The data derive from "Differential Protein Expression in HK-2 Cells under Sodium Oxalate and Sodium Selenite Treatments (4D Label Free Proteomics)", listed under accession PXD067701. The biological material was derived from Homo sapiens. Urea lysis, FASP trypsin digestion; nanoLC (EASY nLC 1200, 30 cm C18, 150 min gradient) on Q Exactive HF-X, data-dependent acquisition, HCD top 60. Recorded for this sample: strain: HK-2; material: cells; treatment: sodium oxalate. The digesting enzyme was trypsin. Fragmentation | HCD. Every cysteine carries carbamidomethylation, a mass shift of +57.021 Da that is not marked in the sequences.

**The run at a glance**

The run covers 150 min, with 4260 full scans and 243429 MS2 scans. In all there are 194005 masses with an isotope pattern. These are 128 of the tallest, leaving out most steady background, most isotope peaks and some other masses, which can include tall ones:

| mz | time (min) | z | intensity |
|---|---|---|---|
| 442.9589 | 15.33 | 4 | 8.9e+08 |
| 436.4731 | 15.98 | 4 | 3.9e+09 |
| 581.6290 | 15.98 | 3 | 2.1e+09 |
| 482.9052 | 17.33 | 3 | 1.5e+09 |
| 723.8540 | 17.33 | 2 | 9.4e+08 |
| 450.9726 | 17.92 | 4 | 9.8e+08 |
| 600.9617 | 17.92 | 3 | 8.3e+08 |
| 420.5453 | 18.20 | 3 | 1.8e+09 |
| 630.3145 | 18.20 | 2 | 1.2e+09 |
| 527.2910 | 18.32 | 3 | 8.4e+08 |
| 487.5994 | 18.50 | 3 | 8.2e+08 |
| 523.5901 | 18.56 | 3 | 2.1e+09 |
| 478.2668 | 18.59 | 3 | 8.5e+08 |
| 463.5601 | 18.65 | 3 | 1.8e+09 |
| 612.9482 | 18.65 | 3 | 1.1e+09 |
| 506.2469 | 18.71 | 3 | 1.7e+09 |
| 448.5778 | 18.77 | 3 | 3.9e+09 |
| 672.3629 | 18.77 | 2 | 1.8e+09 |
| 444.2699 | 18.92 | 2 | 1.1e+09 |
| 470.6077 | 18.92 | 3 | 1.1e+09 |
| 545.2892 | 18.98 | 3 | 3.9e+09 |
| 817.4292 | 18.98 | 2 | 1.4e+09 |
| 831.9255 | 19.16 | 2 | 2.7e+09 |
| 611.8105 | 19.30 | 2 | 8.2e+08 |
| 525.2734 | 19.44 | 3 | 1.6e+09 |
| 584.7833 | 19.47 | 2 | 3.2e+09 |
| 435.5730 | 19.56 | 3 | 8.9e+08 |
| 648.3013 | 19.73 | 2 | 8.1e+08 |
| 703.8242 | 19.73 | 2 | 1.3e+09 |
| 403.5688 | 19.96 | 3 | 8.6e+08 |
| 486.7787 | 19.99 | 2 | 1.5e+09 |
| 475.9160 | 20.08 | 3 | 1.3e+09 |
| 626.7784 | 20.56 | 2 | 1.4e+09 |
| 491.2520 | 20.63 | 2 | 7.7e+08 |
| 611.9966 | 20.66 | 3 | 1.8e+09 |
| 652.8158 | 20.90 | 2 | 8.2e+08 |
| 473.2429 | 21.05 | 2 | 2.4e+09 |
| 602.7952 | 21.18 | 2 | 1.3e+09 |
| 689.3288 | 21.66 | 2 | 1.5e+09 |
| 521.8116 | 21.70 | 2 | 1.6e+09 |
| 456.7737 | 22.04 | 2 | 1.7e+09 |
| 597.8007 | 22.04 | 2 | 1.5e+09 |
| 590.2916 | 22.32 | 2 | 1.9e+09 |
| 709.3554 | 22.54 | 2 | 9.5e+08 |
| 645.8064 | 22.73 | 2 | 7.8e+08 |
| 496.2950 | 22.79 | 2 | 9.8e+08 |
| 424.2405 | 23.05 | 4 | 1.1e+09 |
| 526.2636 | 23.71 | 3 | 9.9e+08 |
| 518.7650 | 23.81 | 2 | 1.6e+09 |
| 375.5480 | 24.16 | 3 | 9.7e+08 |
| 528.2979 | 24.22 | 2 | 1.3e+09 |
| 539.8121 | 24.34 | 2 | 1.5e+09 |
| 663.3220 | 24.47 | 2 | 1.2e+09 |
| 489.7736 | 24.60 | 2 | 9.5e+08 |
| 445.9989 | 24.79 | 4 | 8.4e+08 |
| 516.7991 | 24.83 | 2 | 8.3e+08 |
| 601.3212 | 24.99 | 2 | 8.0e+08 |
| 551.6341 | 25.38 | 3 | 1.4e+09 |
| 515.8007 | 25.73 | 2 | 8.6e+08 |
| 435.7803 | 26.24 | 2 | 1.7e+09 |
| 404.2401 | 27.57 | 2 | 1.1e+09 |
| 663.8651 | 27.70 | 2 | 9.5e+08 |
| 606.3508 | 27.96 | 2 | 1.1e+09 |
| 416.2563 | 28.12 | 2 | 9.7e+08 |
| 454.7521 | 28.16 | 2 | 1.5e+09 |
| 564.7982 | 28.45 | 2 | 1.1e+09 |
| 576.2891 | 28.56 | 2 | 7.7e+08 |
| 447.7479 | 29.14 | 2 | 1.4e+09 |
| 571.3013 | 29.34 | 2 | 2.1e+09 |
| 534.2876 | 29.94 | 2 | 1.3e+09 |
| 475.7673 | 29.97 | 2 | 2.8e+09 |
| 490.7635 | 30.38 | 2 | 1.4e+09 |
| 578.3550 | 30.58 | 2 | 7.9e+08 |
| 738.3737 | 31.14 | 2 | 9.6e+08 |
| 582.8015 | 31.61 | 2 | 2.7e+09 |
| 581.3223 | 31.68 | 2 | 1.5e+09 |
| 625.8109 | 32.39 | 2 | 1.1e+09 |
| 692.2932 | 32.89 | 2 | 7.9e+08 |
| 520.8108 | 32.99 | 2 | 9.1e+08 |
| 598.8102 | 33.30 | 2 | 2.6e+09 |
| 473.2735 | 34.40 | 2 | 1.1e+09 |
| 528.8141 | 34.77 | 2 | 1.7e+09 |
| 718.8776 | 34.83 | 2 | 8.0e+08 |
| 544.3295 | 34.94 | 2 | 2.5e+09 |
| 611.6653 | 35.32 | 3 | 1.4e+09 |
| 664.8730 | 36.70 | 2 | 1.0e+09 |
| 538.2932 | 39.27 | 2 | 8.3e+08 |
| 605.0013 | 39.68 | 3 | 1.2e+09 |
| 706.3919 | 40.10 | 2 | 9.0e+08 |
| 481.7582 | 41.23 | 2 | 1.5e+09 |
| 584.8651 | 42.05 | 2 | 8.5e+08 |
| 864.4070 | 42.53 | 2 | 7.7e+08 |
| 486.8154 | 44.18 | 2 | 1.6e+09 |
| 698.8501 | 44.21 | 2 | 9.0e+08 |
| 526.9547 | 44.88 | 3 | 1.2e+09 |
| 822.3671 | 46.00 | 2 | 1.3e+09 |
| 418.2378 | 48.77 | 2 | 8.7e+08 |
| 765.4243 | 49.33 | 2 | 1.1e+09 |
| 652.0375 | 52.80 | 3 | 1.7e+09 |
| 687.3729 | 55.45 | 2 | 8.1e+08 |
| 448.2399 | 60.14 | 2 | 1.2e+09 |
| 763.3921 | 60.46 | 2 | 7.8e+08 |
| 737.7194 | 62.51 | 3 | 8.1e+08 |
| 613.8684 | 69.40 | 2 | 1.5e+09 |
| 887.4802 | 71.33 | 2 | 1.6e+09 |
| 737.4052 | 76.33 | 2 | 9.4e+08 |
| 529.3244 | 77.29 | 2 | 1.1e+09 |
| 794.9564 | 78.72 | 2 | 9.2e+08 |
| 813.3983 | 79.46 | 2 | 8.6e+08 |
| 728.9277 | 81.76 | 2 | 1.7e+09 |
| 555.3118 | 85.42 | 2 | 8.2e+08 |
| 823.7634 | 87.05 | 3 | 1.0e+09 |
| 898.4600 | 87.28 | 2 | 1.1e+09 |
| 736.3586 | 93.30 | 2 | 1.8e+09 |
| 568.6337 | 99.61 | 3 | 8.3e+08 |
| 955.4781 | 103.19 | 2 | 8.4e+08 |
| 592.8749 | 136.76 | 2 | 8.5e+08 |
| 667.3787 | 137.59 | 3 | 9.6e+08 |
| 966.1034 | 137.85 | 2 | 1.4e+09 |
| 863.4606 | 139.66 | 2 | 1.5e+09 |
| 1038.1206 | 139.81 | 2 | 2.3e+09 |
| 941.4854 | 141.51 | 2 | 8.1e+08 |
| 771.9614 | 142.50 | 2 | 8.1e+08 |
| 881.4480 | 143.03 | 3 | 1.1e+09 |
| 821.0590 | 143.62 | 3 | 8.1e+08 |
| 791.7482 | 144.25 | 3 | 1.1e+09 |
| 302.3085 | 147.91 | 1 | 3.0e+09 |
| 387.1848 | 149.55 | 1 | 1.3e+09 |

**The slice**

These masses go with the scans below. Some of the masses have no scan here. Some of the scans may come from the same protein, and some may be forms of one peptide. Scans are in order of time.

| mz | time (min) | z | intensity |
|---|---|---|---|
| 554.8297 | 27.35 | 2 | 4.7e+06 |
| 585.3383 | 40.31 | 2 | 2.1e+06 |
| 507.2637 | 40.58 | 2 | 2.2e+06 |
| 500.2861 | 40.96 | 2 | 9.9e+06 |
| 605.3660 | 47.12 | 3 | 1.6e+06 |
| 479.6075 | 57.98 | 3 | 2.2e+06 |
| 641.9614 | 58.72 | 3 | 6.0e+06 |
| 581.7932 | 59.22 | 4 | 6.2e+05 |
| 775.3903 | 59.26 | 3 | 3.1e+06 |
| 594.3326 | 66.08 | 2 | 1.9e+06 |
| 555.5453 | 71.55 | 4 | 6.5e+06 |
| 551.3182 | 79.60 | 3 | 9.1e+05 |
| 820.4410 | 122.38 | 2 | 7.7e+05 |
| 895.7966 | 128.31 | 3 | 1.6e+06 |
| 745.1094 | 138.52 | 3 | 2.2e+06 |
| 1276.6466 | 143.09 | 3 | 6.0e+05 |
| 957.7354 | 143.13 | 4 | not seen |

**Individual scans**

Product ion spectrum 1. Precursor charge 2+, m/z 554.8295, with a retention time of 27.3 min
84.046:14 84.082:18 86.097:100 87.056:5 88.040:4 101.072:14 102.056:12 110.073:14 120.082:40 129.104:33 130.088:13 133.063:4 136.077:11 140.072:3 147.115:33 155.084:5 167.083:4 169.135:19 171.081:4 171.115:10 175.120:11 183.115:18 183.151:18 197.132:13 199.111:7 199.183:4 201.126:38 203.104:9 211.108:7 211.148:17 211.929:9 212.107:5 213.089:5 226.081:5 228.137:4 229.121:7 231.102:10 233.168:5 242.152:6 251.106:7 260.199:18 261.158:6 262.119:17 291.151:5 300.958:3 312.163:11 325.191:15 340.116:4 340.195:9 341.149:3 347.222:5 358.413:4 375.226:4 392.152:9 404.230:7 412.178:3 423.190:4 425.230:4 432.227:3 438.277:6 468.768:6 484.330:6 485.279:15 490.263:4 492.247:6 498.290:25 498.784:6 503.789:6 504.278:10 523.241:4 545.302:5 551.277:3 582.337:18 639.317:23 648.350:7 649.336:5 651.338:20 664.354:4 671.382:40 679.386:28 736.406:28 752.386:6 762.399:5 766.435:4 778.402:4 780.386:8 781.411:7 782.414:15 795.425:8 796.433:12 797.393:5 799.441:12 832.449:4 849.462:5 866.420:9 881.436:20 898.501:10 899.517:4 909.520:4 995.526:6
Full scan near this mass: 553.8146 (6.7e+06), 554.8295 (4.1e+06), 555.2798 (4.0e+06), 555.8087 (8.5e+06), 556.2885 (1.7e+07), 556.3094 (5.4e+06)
Putative peptide: LPVQPENALK (99%)
Peak assignments:
84.046  imm. E-H2O
84.082  imm. K-NH3
86.097  imm. L/I
87.056  imm. N
101.072  imm. Q
102.056  imm. E
129.104  y1-H2O
130.088  y1-NH3
147.115  y1
183.151  a2
211.148  b2
260.199  y2
325.191  int PVQ
341.149  int PEN
438.277  b4
498.290  y9^2
671.382  y6
778.402  b7
782.414  y7-NH3
799.441  y7
849.462  b8
898.501  y8

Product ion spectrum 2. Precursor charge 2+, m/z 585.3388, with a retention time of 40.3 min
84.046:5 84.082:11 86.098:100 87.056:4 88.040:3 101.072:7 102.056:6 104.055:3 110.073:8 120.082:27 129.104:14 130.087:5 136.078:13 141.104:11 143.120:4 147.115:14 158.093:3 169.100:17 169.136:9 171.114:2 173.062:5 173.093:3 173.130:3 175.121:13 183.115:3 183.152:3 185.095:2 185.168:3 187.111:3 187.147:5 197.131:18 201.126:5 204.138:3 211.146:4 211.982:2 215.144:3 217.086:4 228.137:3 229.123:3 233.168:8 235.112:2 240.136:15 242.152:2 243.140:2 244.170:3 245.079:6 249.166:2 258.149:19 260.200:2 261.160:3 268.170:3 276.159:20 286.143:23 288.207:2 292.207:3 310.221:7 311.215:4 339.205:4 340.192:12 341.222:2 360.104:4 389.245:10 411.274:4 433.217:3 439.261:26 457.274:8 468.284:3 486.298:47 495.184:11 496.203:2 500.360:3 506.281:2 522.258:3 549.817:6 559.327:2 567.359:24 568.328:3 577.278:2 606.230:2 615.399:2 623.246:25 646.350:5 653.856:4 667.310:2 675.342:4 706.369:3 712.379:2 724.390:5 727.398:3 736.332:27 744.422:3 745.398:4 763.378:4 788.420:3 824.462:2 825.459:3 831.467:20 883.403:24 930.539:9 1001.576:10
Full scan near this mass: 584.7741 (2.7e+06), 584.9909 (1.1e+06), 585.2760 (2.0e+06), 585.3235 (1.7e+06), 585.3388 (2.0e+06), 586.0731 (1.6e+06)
Putative peptide: APAVSEDLVIR (99%)
Peak assignments:
84.046  imm. E-H2O
86.098  imm. L/I
88.040  imm. D
102.056  imm. E
141.104  a2
158.093  y1-NH3
169.100  b2
175.121  y1
240.136  b3
258.149  int AVS
268.170  int PAV
288.207  y2
339.205  b4
500.360  y4
549.817  y10^2
615.399  y5
727.398  y6-NH3
744.422  y6
831.467  y7
930.539  y8
1001.576  y9

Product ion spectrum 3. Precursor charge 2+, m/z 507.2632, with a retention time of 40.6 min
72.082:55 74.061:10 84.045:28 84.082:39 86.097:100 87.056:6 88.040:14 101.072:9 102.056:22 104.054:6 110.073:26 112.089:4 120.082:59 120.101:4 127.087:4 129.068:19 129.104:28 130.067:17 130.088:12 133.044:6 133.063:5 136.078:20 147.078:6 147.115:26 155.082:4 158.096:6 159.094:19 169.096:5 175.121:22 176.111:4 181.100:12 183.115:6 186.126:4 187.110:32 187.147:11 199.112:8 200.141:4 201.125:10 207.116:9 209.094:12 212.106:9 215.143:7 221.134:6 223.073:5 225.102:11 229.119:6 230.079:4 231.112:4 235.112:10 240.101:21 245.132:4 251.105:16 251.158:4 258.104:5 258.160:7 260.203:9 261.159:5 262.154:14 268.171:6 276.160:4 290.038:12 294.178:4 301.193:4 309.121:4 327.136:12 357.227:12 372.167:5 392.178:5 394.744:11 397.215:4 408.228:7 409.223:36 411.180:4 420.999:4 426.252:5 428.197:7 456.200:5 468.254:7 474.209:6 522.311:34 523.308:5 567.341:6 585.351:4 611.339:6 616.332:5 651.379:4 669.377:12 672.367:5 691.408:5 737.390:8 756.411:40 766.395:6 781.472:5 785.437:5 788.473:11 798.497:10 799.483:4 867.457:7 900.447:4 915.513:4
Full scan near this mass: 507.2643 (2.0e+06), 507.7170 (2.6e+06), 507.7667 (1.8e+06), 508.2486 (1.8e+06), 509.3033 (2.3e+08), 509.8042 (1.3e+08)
Putative peptide: EQSFLFSR (99%)
Peak assignments:
84.045  imm. E-H2O
86.097  imm. L/I
101.072  imm. Q
102.056  a1
112.089  imm. R-NH3
120.082  imm. F
158.096  y1-NH3
175.121  y1
240.101  b2-H2O
262.154  y2
327.136  b3-H2O
409.223  y3
474.209  b4-H2O
522.311  y4
669.377  y5
756.411  y6
867.457  y7-NH3

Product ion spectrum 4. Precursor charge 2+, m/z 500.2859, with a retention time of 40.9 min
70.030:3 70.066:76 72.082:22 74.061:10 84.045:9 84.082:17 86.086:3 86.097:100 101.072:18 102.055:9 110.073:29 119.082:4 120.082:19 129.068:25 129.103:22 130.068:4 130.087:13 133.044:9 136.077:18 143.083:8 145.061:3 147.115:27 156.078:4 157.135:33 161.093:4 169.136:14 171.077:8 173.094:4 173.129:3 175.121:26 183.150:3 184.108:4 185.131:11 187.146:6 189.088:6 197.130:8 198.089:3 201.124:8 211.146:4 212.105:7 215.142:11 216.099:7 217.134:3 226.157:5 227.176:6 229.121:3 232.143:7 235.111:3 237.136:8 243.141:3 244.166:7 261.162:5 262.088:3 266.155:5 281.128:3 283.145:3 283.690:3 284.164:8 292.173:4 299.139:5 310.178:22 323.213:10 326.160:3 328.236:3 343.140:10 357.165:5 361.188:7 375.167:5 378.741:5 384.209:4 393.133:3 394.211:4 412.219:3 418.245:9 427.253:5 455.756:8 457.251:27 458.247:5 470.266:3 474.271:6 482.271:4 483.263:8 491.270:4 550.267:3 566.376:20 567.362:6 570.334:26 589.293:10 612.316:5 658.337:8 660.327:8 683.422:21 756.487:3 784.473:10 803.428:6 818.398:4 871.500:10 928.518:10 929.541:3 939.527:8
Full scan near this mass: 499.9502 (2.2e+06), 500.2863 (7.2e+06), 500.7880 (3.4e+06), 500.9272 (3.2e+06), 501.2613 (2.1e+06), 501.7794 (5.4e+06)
Putative peptide: AGSTLIFYK (99%)
Peak assignments:
74.061  imm. T
84.082  imm. K-NH3
86.097  imm. L/I
101.072  a2
120.082  imm. F
129.068  b2
129.103  y1-H2O
130.087  y1-NH3
136.077  imm. Y
147.115  y1
198.089  b3-H2O
216.099  b3
299.139  b4-H2O
310.178  y2
412.219  b5-H2O
427.253  y7-H2O^2
455.756  y8-H2O^2
457.251  y3
491.270  precursor-H2O^2
570.334  y4
683.422  y5
784.473  y6
871.500  y7
928.518  y8

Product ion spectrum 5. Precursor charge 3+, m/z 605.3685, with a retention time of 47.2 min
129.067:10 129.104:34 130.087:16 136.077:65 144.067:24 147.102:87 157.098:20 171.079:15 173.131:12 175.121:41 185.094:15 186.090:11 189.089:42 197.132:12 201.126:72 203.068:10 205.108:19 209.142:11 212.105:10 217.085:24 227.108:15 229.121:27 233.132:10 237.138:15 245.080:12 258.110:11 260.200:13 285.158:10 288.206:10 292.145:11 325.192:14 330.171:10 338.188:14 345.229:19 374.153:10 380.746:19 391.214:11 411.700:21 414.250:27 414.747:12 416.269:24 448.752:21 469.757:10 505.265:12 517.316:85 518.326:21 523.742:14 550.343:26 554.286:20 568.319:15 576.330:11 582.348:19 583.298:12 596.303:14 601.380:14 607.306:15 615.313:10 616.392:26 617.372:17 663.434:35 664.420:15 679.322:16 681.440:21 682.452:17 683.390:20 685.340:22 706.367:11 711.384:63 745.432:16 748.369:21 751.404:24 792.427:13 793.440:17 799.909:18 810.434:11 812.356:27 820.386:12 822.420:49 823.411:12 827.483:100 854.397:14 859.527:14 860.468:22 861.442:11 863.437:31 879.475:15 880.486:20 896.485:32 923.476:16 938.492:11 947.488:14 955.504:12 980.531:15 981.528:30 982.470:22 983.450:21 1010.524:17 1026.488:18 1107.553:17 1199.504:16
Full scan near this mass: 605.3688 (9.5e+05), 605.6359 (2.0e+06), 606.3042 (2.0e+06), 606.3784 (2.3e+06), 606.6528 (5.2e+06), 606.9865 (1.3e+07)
Putative peptide: ISHLVLPVQPENALKR (99%)
Peak assignments:
173.131  a2
175.121  y1
201.126  b2
338.188  b3
380.746  b7^2
414.250  y7^2
469.757  y8-NH3^2
550.343  b5
576.330  y10^2
601.380  y5
663.434  b6
810.434  y7-NH3
827.483  y7
859.527  b8
938.492  y8-NH3

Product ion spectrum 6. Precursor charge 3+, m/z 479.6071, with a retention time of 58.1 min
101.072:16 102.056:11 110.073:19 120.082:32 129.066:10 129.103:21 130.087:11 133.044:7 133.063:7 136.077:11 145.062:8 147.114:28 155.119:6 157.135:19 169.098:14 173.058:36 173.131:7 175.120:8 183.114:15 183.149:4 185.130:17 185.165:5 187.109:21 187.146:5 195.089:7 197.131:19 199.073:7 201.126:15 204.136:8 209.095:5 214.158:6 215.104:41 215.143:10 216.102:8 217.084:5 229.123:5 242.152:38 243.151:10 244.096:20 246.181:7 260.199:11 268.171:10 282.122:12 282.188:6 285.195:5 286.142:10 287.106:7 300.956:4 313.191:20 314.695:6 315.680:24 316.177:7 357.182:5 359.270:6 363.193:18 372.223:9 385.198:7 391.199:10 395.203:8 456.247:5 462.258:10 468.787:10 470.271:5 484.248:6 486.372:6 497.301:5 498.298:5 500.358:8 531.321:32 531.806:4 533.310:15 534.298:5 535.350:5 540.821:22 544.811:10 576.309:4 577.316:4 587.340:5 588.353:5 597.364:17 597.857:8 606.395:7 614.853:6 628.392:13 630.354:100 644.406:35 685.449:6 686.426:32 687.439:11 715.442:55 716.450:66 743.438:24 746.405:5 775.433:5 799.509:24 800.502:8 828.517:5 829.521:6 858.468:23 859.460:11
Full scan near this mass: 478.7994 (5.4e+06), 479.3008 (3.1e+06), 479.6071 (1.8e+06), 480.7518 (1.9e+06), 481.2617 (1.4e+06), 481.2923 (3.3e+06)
Putative peptide: DGALSGHLGEVLIR (99%)
Peak assignments:
102.056  imm. E
110.073  imm. H
145.062  a2
173.058  b2
175.120  y1
216.102  a3
244.096  b3
357.182  b4
468.787  y8^2
497.301  y9^2
500.358  y4
531.806  y10-H2O^2
540.821  y10^2
588.353  y11-H2O^2
597.364  y11^2
686.426  y6
799.509  y7

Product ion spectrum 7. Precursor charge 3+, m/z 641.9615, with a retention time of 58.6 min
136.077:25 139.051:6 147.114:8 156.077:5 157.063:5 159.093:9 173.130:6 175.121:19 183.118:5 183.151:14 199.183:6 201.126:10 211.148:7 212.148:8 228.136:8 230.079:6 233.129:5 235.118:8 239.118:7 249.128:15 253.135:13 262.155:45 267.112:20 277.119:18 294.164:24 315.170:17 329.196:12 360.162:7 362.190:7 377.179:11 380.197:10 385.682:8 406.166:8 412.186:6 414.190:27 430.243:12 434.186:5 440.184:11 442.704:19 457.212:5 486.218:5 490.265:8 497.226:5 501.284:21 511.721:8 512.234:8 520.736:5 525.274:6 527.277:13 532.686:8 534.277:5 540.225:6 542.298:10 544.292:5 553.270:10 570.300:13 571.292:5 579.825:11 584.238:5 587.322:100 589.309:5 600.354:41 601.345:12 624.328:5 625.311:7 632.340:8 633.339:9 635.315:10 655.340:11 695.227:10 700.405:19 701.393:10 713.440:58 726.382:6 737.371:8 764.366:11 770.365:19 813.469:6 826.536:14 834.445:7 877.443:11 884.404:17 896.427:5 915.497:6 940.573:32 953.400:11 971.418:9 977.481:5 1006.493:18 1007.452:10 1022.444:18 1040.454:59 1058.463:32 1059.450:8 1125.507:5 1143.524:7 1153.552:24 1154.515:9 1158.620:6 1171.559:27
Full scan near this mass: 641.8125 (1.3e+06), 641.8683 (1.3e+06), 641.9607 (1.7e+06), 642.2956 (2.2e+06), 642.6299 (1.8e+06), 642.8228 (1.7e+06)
Putative peptide: no confident match

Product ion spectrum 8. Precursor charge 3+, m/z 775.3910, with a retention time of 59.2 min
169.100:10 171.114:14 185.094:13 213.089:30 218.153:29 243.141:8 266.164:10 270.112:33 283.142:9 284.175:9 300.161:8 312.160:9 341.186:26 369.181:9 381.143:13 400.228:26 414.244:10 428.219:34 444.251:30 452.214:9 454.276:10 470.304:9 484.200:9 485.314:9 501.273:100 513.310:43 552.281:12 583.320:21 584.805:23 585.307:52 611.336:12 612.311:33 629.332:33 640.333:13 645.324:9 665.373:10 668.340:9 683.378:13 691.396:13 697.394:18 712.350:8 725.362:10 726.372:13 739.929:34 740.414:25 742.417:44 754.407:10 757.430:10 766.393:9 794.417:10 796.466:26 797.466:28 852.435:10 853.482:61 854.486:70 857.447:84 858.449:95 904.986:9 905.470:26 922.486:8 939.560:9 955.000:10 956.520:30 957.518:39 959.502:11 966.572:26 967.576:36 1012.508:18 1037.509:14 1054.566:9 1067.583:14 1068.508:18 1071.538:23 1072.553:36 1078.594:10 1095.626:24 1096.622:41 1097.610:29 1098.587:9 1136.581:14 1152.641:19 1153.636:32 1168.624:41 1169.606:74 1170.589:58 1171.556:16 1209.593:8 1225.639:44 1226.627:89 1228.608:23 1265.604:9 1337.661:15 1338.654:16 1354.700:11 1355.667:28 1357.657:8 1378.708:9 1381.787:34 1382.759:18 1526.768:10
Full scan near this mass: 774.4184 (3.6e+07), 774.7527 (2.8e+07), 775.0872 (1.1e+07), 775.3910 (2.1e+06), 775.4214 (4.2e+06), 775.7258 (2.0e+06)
Putative peptide: ATQDSDTVKLEVDQELSNGFK (90%)
Peak assignments:
283.142  b3-H2O
552.281  y5
665.373  y6
794.417  y7
922.486  y8
955.000  y17^2
1012.508  y18^2
1037.509  y9
1136.581  y10
1170.589  b11-H2O
1171.556  b11-NH3
1265.604  y11
1378.708  y12
Another precursor seems to contribute: IKGDVPSVGLEGPDVDLQGPEAK [z=3] - y2 218.153, b4 414.244, y4 444.251, y5 501.273, b5 513.310, y6 629.332, y7 742.417, b8 796.466, y8 857.447, y9 956.520, b10 966.572, b11 1095.626, b12 1152.641

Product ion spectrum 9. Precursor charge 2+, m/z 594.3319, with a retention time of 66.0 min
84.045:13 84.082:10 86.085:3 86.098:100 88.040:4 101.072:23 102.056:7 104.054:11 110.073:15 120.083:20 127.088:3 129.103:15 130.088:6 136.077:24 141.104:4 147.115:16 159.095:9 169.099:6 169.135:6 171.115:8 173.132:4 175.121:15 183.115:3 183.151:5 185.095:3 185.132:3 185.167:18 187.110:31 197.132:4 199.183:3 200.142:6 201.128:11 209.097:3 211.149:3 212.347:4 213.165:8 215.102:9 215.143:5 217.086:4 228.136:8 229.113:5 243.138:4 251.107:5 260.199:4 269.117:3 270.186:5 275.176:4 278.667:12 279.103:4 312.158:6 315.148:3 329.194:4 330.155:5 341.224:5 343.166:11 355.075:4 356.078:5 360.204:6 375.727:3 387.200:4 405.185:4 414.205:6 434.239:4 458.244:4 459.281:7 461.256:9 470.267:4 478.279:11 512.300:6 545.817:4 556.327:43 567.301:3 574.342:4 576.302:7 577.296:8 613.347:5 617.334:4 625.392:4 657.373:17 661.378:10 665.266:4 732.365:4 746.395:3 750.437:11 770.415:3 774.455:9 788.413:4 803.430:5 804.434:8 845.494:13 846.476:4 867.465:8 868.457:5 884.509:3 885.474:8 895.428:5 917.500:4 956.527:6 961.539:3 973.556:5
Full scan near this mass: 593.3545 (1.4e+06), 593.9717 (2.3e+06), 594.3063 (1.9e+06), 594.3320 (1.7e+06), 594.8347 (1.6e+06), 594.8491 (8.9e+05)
Putative peptide: DVQALSLWQK (99%)
Peak assignments:
84.045  imm. Q-NH3
84.082  imm. K-NH3
86.098  imm. L/I
88.040  a1
101.072  imm. Q
129.103  y1-H2O
130.088  y1-NH3
147.115  y1
159.095  imm. W
187.110  a2
215.102  b2
275.176  y2
343.166  b3
414.205  b4
461.256  y3
478.279  y8-H2O^2
574.342  y4
661.378  y5
774.455  y6
845.494  y7
956.527  y8-NH3
973.556  y8

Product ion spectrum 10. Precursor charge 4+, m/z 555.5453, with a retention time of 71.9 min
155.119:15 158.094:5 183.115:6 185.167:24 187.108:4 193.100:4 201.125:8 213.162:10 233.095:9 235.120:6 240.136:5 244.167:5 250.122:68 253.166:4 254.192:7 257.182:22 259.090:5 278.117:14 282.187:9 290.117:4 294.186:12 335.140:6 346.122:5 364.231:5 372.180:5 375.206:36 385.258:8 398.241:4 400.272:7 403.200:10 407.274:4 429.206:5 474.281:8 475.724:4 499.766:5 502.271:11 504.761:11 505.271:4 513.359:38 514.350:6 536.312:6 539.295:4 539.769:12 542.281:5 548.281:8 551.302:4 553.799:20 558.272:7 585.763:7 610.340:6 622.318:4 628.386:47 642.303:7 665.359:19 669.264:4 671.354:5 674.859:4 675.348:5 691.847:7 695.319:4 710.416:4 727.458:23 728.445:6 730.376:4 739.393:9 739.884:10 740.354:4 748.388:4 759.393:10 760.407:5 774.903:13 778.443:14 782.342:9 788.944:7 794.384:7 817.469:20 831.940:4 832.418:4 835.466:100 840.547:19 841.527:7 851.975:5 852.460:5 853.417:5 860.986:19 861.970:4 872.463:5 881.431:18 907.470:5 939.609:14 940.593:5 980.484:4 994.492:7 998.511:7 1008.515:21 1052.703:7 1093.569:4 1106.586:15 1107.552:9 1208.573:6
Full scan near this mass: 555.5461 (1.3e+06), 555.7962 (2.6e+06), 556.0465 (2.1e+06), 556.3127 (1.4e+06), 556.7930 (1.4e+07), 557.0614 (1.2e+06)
Putative peptide: LVNACLAEELPHIHAFEQK (90%)
Peak assignments:
185.167  a2
213.162  b2
398.241  b4
505.271  y8^2
553.799  y9^2
558.272  b5
610.340  y10^2
622.318  y5
671.354  b6
674.859  y11^2
730.376  y12-H2O^2
739.393  y12^2
759.393  y6
774.903  y13^2
853.417  b8-H2O
872.463  y7
1106.586  y9

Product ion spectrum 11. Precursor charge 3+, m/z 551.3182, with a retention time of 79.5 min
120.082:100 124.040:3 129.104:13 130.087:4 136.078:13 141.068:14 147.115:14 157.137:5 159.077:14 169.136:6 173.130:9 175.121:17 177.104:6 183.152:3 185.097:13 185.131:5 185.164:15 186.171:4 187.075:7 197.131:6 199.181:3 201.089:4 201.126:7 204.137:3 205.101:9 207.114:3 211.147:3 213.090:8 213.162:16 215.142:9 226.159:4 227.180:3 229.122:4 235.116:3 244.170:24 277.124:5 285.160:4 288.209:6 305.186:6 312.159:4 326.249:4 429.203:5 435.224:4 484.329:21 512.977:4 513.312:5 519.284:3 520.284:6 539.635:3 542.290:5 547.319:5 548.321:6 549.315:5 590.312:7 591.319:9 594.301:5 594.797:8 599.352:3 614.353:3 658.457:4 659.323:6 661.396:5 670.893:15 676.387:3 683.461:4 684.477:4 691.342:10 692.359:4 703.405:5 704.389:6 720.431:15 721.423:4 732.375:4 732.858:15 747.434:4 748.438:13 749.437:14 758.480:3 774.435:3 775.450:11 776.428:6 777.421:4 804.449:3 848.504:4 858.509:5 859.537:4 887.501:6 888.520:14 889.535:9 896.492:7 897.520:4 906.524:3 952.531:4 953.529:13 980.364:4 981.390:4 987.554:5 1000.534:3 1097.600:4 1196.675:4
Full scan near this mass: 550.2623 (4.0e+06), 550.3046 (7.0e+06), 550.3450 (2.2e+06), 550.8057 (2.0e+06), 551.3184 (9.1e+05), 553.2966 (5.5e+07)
Putative peptide: DPVLRPGILGNFEPK (99%)
Peak assignments:
120.082  imm. F
129.104  y1-H2O
130.087  y1-NH3
147.115  y1
185.097  a2
213.090  b2
226.159  y2-H2O
244.170  y2
285.160  int LGN
312.159  b3
512.977  y14^3
513.312  y14^3 M+1
520.284  y4
614.353  y11^2
670.893  y12^2
691.342  y6
720.431  y13^2
804.449  y7
848.504  b8

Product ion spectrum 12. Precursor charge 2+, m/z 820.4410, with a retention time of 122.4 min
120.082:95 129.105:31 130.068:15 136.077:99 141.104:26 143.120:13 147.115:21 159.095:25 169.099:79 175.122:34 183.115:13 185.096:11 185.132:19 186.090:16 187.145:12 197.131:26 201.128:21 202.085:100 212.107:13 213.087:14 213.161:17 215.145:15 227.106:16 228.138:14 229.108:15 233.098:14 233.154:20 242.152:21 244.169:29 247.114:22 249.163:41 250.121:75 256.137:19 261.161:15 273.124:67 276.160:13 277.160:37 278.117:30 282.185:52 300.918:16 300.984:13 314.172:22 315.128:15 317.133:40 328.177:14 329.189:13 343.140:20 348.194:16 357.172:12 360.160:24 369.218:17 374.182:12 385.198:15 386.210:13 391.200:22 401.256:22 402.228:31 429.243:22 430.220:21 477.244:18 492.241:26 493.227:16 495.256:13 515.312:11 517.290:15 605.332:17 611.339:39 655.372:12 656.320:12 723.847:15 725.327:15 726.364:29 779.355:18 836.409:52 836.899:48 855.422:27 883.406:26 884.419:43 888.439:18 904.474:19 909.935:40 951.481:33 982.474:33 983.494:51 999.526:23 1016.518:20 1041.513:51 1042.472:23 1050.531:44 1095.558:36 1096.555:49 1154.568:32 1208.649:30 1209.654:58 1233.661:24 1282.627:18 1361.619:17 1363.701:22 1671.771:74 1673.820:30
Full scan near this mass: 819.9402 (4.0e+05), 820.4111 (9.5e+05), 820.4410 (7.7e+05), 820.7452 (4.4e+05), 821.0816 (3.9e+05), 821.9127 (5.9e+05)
Putative peptide: YLAEIVLIDDFSNK (98%)
Peak assignments:
120.082  imm. F
129.105  y1-H2O
136.077  imm. Y
147.115  y1
249.163  a2
261.161  y2
277.160  b2
348.194  b3
477.244  b4
495.256  y4
725.327  y6
951.481  y8
1050.531  y9
1363.701  y12
Another precursor seems to contribute: GAMGIILVYDITDEK [z=2] - y7 883.406, y8 982.474, y9 1095.558, y10 1208.649

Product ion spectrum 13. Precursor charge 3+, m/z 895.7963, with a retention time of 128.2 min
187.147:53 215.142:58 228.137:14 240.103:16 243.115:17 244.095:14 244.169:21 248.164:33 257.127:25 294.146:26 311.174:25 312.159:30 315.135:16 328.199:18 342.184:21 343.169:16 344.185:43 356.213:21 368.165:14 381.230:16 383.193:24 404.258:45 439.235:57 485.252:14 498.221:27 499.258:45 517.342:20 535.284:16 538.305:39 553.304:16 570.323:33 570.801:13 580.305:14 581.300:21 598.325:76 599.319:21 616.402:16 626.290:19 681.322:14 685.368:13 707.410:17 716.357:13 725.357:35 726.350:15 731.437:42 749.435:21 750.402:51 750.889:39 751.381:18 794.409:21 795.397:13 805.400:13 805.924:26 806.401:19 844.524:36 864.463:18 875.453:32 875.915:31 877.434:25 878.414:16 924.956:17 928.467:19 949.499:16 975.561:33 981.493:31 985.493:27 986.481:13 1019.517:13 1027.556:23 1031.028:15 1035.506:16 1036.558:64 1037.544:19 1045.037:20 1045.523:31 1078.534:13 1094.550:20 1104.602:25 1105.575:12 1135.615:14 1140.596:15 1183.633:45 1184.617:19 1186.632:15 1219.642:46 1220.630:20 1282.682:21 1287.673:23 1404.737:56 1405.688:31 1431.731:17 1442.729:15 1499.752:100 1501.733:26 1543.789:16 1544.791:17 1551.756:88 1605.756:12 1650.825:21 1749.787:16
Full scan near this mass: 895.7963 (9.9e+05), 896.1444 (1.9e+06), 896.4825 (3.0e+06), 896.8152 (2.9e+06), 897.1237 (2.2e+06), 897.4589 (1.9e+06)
Putative peptide: TLELCVDNLQPDFLYDHIQPVR (90%)
Peak assignments:
187.147  a2
215.142  b2
344.185  b3
570.801  y9^2
716.357  b6
749.435  y6
805.400  y13-H2O^2
864.463  y7
985.493  y16^2
1140.596  y9
1287.673  y10
1499.752  y12

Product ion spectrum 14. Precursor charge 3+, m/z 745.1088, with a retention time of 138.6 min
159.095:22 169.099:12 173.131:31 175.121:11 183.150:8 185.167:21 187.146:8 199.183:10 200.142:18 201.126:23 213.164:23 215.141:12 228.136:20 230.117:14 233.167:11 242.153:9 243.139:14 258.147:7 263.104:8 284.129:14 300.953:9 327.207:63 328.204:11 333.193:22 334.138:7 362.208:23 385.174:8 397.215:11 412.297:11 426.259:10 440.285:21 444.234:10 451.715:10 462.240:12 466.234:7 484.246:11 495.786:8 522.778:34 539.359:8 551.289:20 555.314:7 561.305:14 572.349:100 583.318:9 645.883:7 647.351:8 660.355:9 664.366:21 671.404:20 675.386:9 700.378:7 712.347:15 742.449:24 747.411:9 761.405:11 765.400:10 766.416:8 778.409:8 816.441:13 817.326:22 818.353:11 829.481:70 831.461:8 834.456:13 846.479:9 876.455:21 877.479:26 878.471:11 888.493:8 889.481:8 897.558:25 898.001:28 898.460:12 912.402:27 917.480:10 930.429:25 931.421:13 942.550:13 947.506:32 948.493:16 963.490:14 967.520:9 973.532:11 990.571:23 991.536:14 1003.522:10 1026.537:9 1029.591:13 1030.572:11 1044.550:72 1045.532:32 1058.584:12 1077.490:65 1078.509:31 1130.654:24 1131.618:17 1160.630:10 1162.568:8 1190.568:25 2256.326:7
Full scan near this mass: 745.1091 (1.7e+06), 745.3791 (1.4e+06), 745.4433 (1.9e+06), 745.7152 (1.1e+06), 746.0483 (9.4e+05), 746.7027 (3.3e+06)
Putative peptide: VLNLPPENLITSISAVPISQK (99%)
Peak assignments:
185.167  a2
213.164  b2
258.147  y2-NH3
327.207  b3
362.208  y3
412.297  a4
440.285  b4
555.314  y5-NH3
572.349  y5
664.366  int PPENLI
671.404  y6
742.449  y7
829.481  y8
877.479  b8
888.493  y17-H2O^2
942.550  y9
973.532  b9-NH3
990.571  b9
1029.591  y10
1058.584  y20-H2O^2
1130.654  y11
Another precursor seems to contribute: DGFWSHSIFLPADTVVEWK [z=3] - y2 333.193, y3 462.240, y4 561.305, b7 817.326, y7 876.455, b9 1077.490, b10 1190.568

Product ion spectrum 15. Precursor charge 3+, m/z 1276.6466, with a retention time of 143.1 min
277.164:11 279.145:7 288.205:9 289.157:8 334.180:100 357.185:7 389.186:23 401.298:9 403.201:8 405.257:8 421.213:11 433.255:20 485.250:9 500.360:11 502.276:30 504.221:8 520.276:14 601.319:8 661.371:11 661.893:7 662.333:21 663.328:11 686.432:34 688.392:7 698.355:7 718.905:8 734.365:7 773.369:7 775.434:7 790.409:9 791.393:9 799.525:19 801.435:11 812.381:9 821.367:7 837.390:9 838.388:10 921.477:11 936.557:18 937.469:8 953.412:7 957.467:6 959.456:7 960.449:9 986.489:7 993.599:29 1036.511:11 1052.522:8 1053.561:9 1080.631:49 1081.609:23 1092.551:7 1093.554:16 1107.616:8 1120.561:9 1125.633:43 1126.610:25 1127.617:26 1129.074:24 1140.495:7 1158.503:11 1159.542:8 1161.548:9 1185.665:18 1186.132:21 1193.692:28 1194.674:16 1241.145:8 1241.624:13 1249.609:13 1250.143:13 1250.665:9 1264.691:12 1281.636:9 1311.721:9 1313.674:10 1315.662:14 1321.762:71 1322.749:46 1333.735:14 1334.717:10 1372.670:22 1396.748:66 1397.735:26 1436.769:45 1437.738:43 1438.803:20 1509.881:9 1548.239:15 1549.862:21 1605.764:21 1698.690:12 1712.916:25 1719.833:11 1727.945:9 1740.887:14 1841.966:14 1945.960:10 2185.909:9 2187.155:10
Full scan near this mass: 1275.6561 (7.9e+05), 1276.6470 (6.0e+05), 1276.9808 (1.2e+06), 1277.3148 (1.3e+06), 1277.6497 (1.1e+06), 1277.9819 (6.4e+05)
Putative peptide: GYLVSVDGYMNMQLANTEEYIDGALSGHLGEVLIR (99%)
Peak assignments:
288.205  y2
334.180  b3
500.360  y4
520.276  b5
661.371  y13^2
686.432  y6
718.905  y14^2
734.365  b7
773.369  b8-H2O
775.434  y15^2
791.393  b8
921.477  y17^2
936.557  y8
993.599  y9
1080.631  y10
1093.554  y20^2
1120.561  y21-NH3^2
1129.074  y21^2
1193.692  y11
1241.145  y23-NH3^2
1321.762  y13
1436.769  y14
1437.738  y26^2
1549.862  y15
1712.916  y16
1841.966  y17

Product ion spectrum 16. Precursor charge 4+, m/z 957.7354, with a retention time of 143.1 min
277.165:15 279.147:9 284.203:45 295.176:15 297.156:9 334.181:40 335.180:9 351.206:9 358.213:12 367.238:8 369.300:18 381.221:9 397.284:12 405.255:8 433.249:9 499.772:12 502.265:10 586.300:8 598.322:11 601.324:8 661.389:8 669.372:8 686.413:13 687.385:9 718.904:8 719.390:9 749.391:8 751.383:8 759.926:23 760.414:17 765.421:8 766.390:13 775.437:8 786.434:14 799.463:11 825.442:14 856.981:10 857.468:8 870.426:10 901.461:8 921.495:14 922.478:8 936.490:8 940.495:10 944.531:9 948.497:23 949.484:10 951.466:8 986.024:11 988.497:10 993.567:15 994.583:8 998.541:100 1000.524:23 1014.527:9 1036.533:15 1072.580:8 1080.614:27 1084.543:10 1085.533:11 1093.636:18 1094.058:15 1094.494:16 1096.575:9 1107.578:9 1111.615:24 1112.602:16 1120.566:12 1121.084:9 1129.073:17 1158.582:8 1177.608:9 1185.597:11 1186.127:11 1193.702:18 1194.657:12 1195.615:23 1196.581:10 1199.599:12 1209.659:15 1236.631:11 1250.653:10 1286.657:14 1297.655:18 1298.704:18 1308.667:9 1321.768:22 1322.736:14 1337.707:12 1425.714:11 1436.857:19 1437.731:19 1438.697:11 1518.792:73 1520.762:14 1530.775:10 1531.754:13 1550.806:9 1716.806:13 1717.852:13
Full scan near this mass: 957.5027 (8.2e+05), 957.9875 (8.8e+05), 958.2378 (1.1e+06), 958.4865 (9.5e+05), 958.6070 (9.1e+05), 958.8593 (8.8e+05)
The same neutral mass as scan 15, in a different charge state and at about the same time. The peaks in common include that scan's y10, y11, y13, y14^2, y15^2, y17^2, y21^2 and y26^2.
Putative peptide: GYLVSVDGYMNMQLANTEEYIDGALSGHLGEVLIR (90%)
Peak assignments:
334.181  b3
405.255  a4
433.249  b4
502.265  b5-H2O
601.324  b6-H2O
661.389  y13^2
686.413  y6
718.904  y14^2
775.437  y15^2
856.981  y16^2
921.495  y17^2
986.024  y18^2
993.567  y9
1036.533  y19^2
1080.614  y10
1084.543  y20-H2O^2
1120.566  y21-NH3^2
1129.073  y21^2
1185.597  y22^2
1193.702  y11
1321.768  y13
1437.731  y26^2

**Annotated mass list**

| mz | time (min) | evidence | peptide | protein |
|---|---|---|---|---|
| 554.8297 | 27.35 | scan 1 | LPVQPENALK | TOR1AIP1 |
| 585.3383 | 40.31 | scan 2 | APAVSEDLVIR | a variant or close relative of TOR1AIP1 |
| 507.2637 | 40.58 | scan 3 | EQSFLFSR | MAD1L1 |
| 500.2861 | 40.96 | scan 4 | AGSTLIFYK | TOR1AIP1 (or a close relative) |
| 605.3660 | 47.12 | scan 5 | ISHLVLPVQPENALKR | TOR1AIP1 |
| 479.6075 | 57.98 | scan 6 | DGALSGHLGEVLIR | SNRPF |
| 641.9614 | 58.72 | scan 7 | unknown | - |
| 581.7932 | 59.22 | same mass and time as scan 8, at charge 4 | ATQDSDTVKLEVDQELSNGFK | TOR1AIP1 |
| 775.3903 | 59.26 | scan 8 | ATQDSDTVKLEVDQELSNGFK | TOR1AIP1 |
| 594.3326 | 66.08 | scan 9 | DVQALSLWQK | RARS2 |
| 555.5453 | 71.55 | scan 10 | LVNACLAEELPHIHAFEQK | BOLA2 |
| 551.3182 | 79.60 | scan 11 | DPVLRPGILGNFEPK | GALNT7 |
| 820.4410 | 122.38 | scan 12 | YLAEIVLIDDFSNK | GALNT7 |
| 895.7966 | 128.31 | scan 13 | TLELCVDNLQPDFLYDHIQPVR | TRRAP |
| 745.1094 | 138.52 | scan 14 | VLNLPPENLITSISAVPISQK | RARS2 |
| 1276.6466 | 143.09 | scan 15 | GYLVSVDGYMNMQLANTEEYIDGALSGHLGEVLIR | SNRPF |
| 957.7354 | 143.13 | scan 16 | GYLVSVDGYMNMQLANTEEYIDGALSGHLGEVLIR | SNRPF |

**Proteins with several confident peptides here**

- Scans 1, 2, 4, 5 and 8: 5 peptides of Torsin-1A-interacting protein 1 (TOR1AIP1, Q5JTV8) or of its close relatives.
- Scans 6, 15 and 16: 2 peptides of Small nuclear ribonucleoprotein F (SNRPF, P62306). These scans cover residues 31-65 of its 86 residues.
- Scans 9 and 14: 2 peptides of Probable arginine--tRNA ligase, mitochondrial (RARS2, Q5T160). These scans cover residues 16-36 and 234-243 of its 578 residues.
- Scans 11 and 12: 2 peptides of N-acetylgalactosaminyltransferase 7 (GALNT7, Q86SF2). These scans cover residues 124-138 and 238-251 of its 657 residues.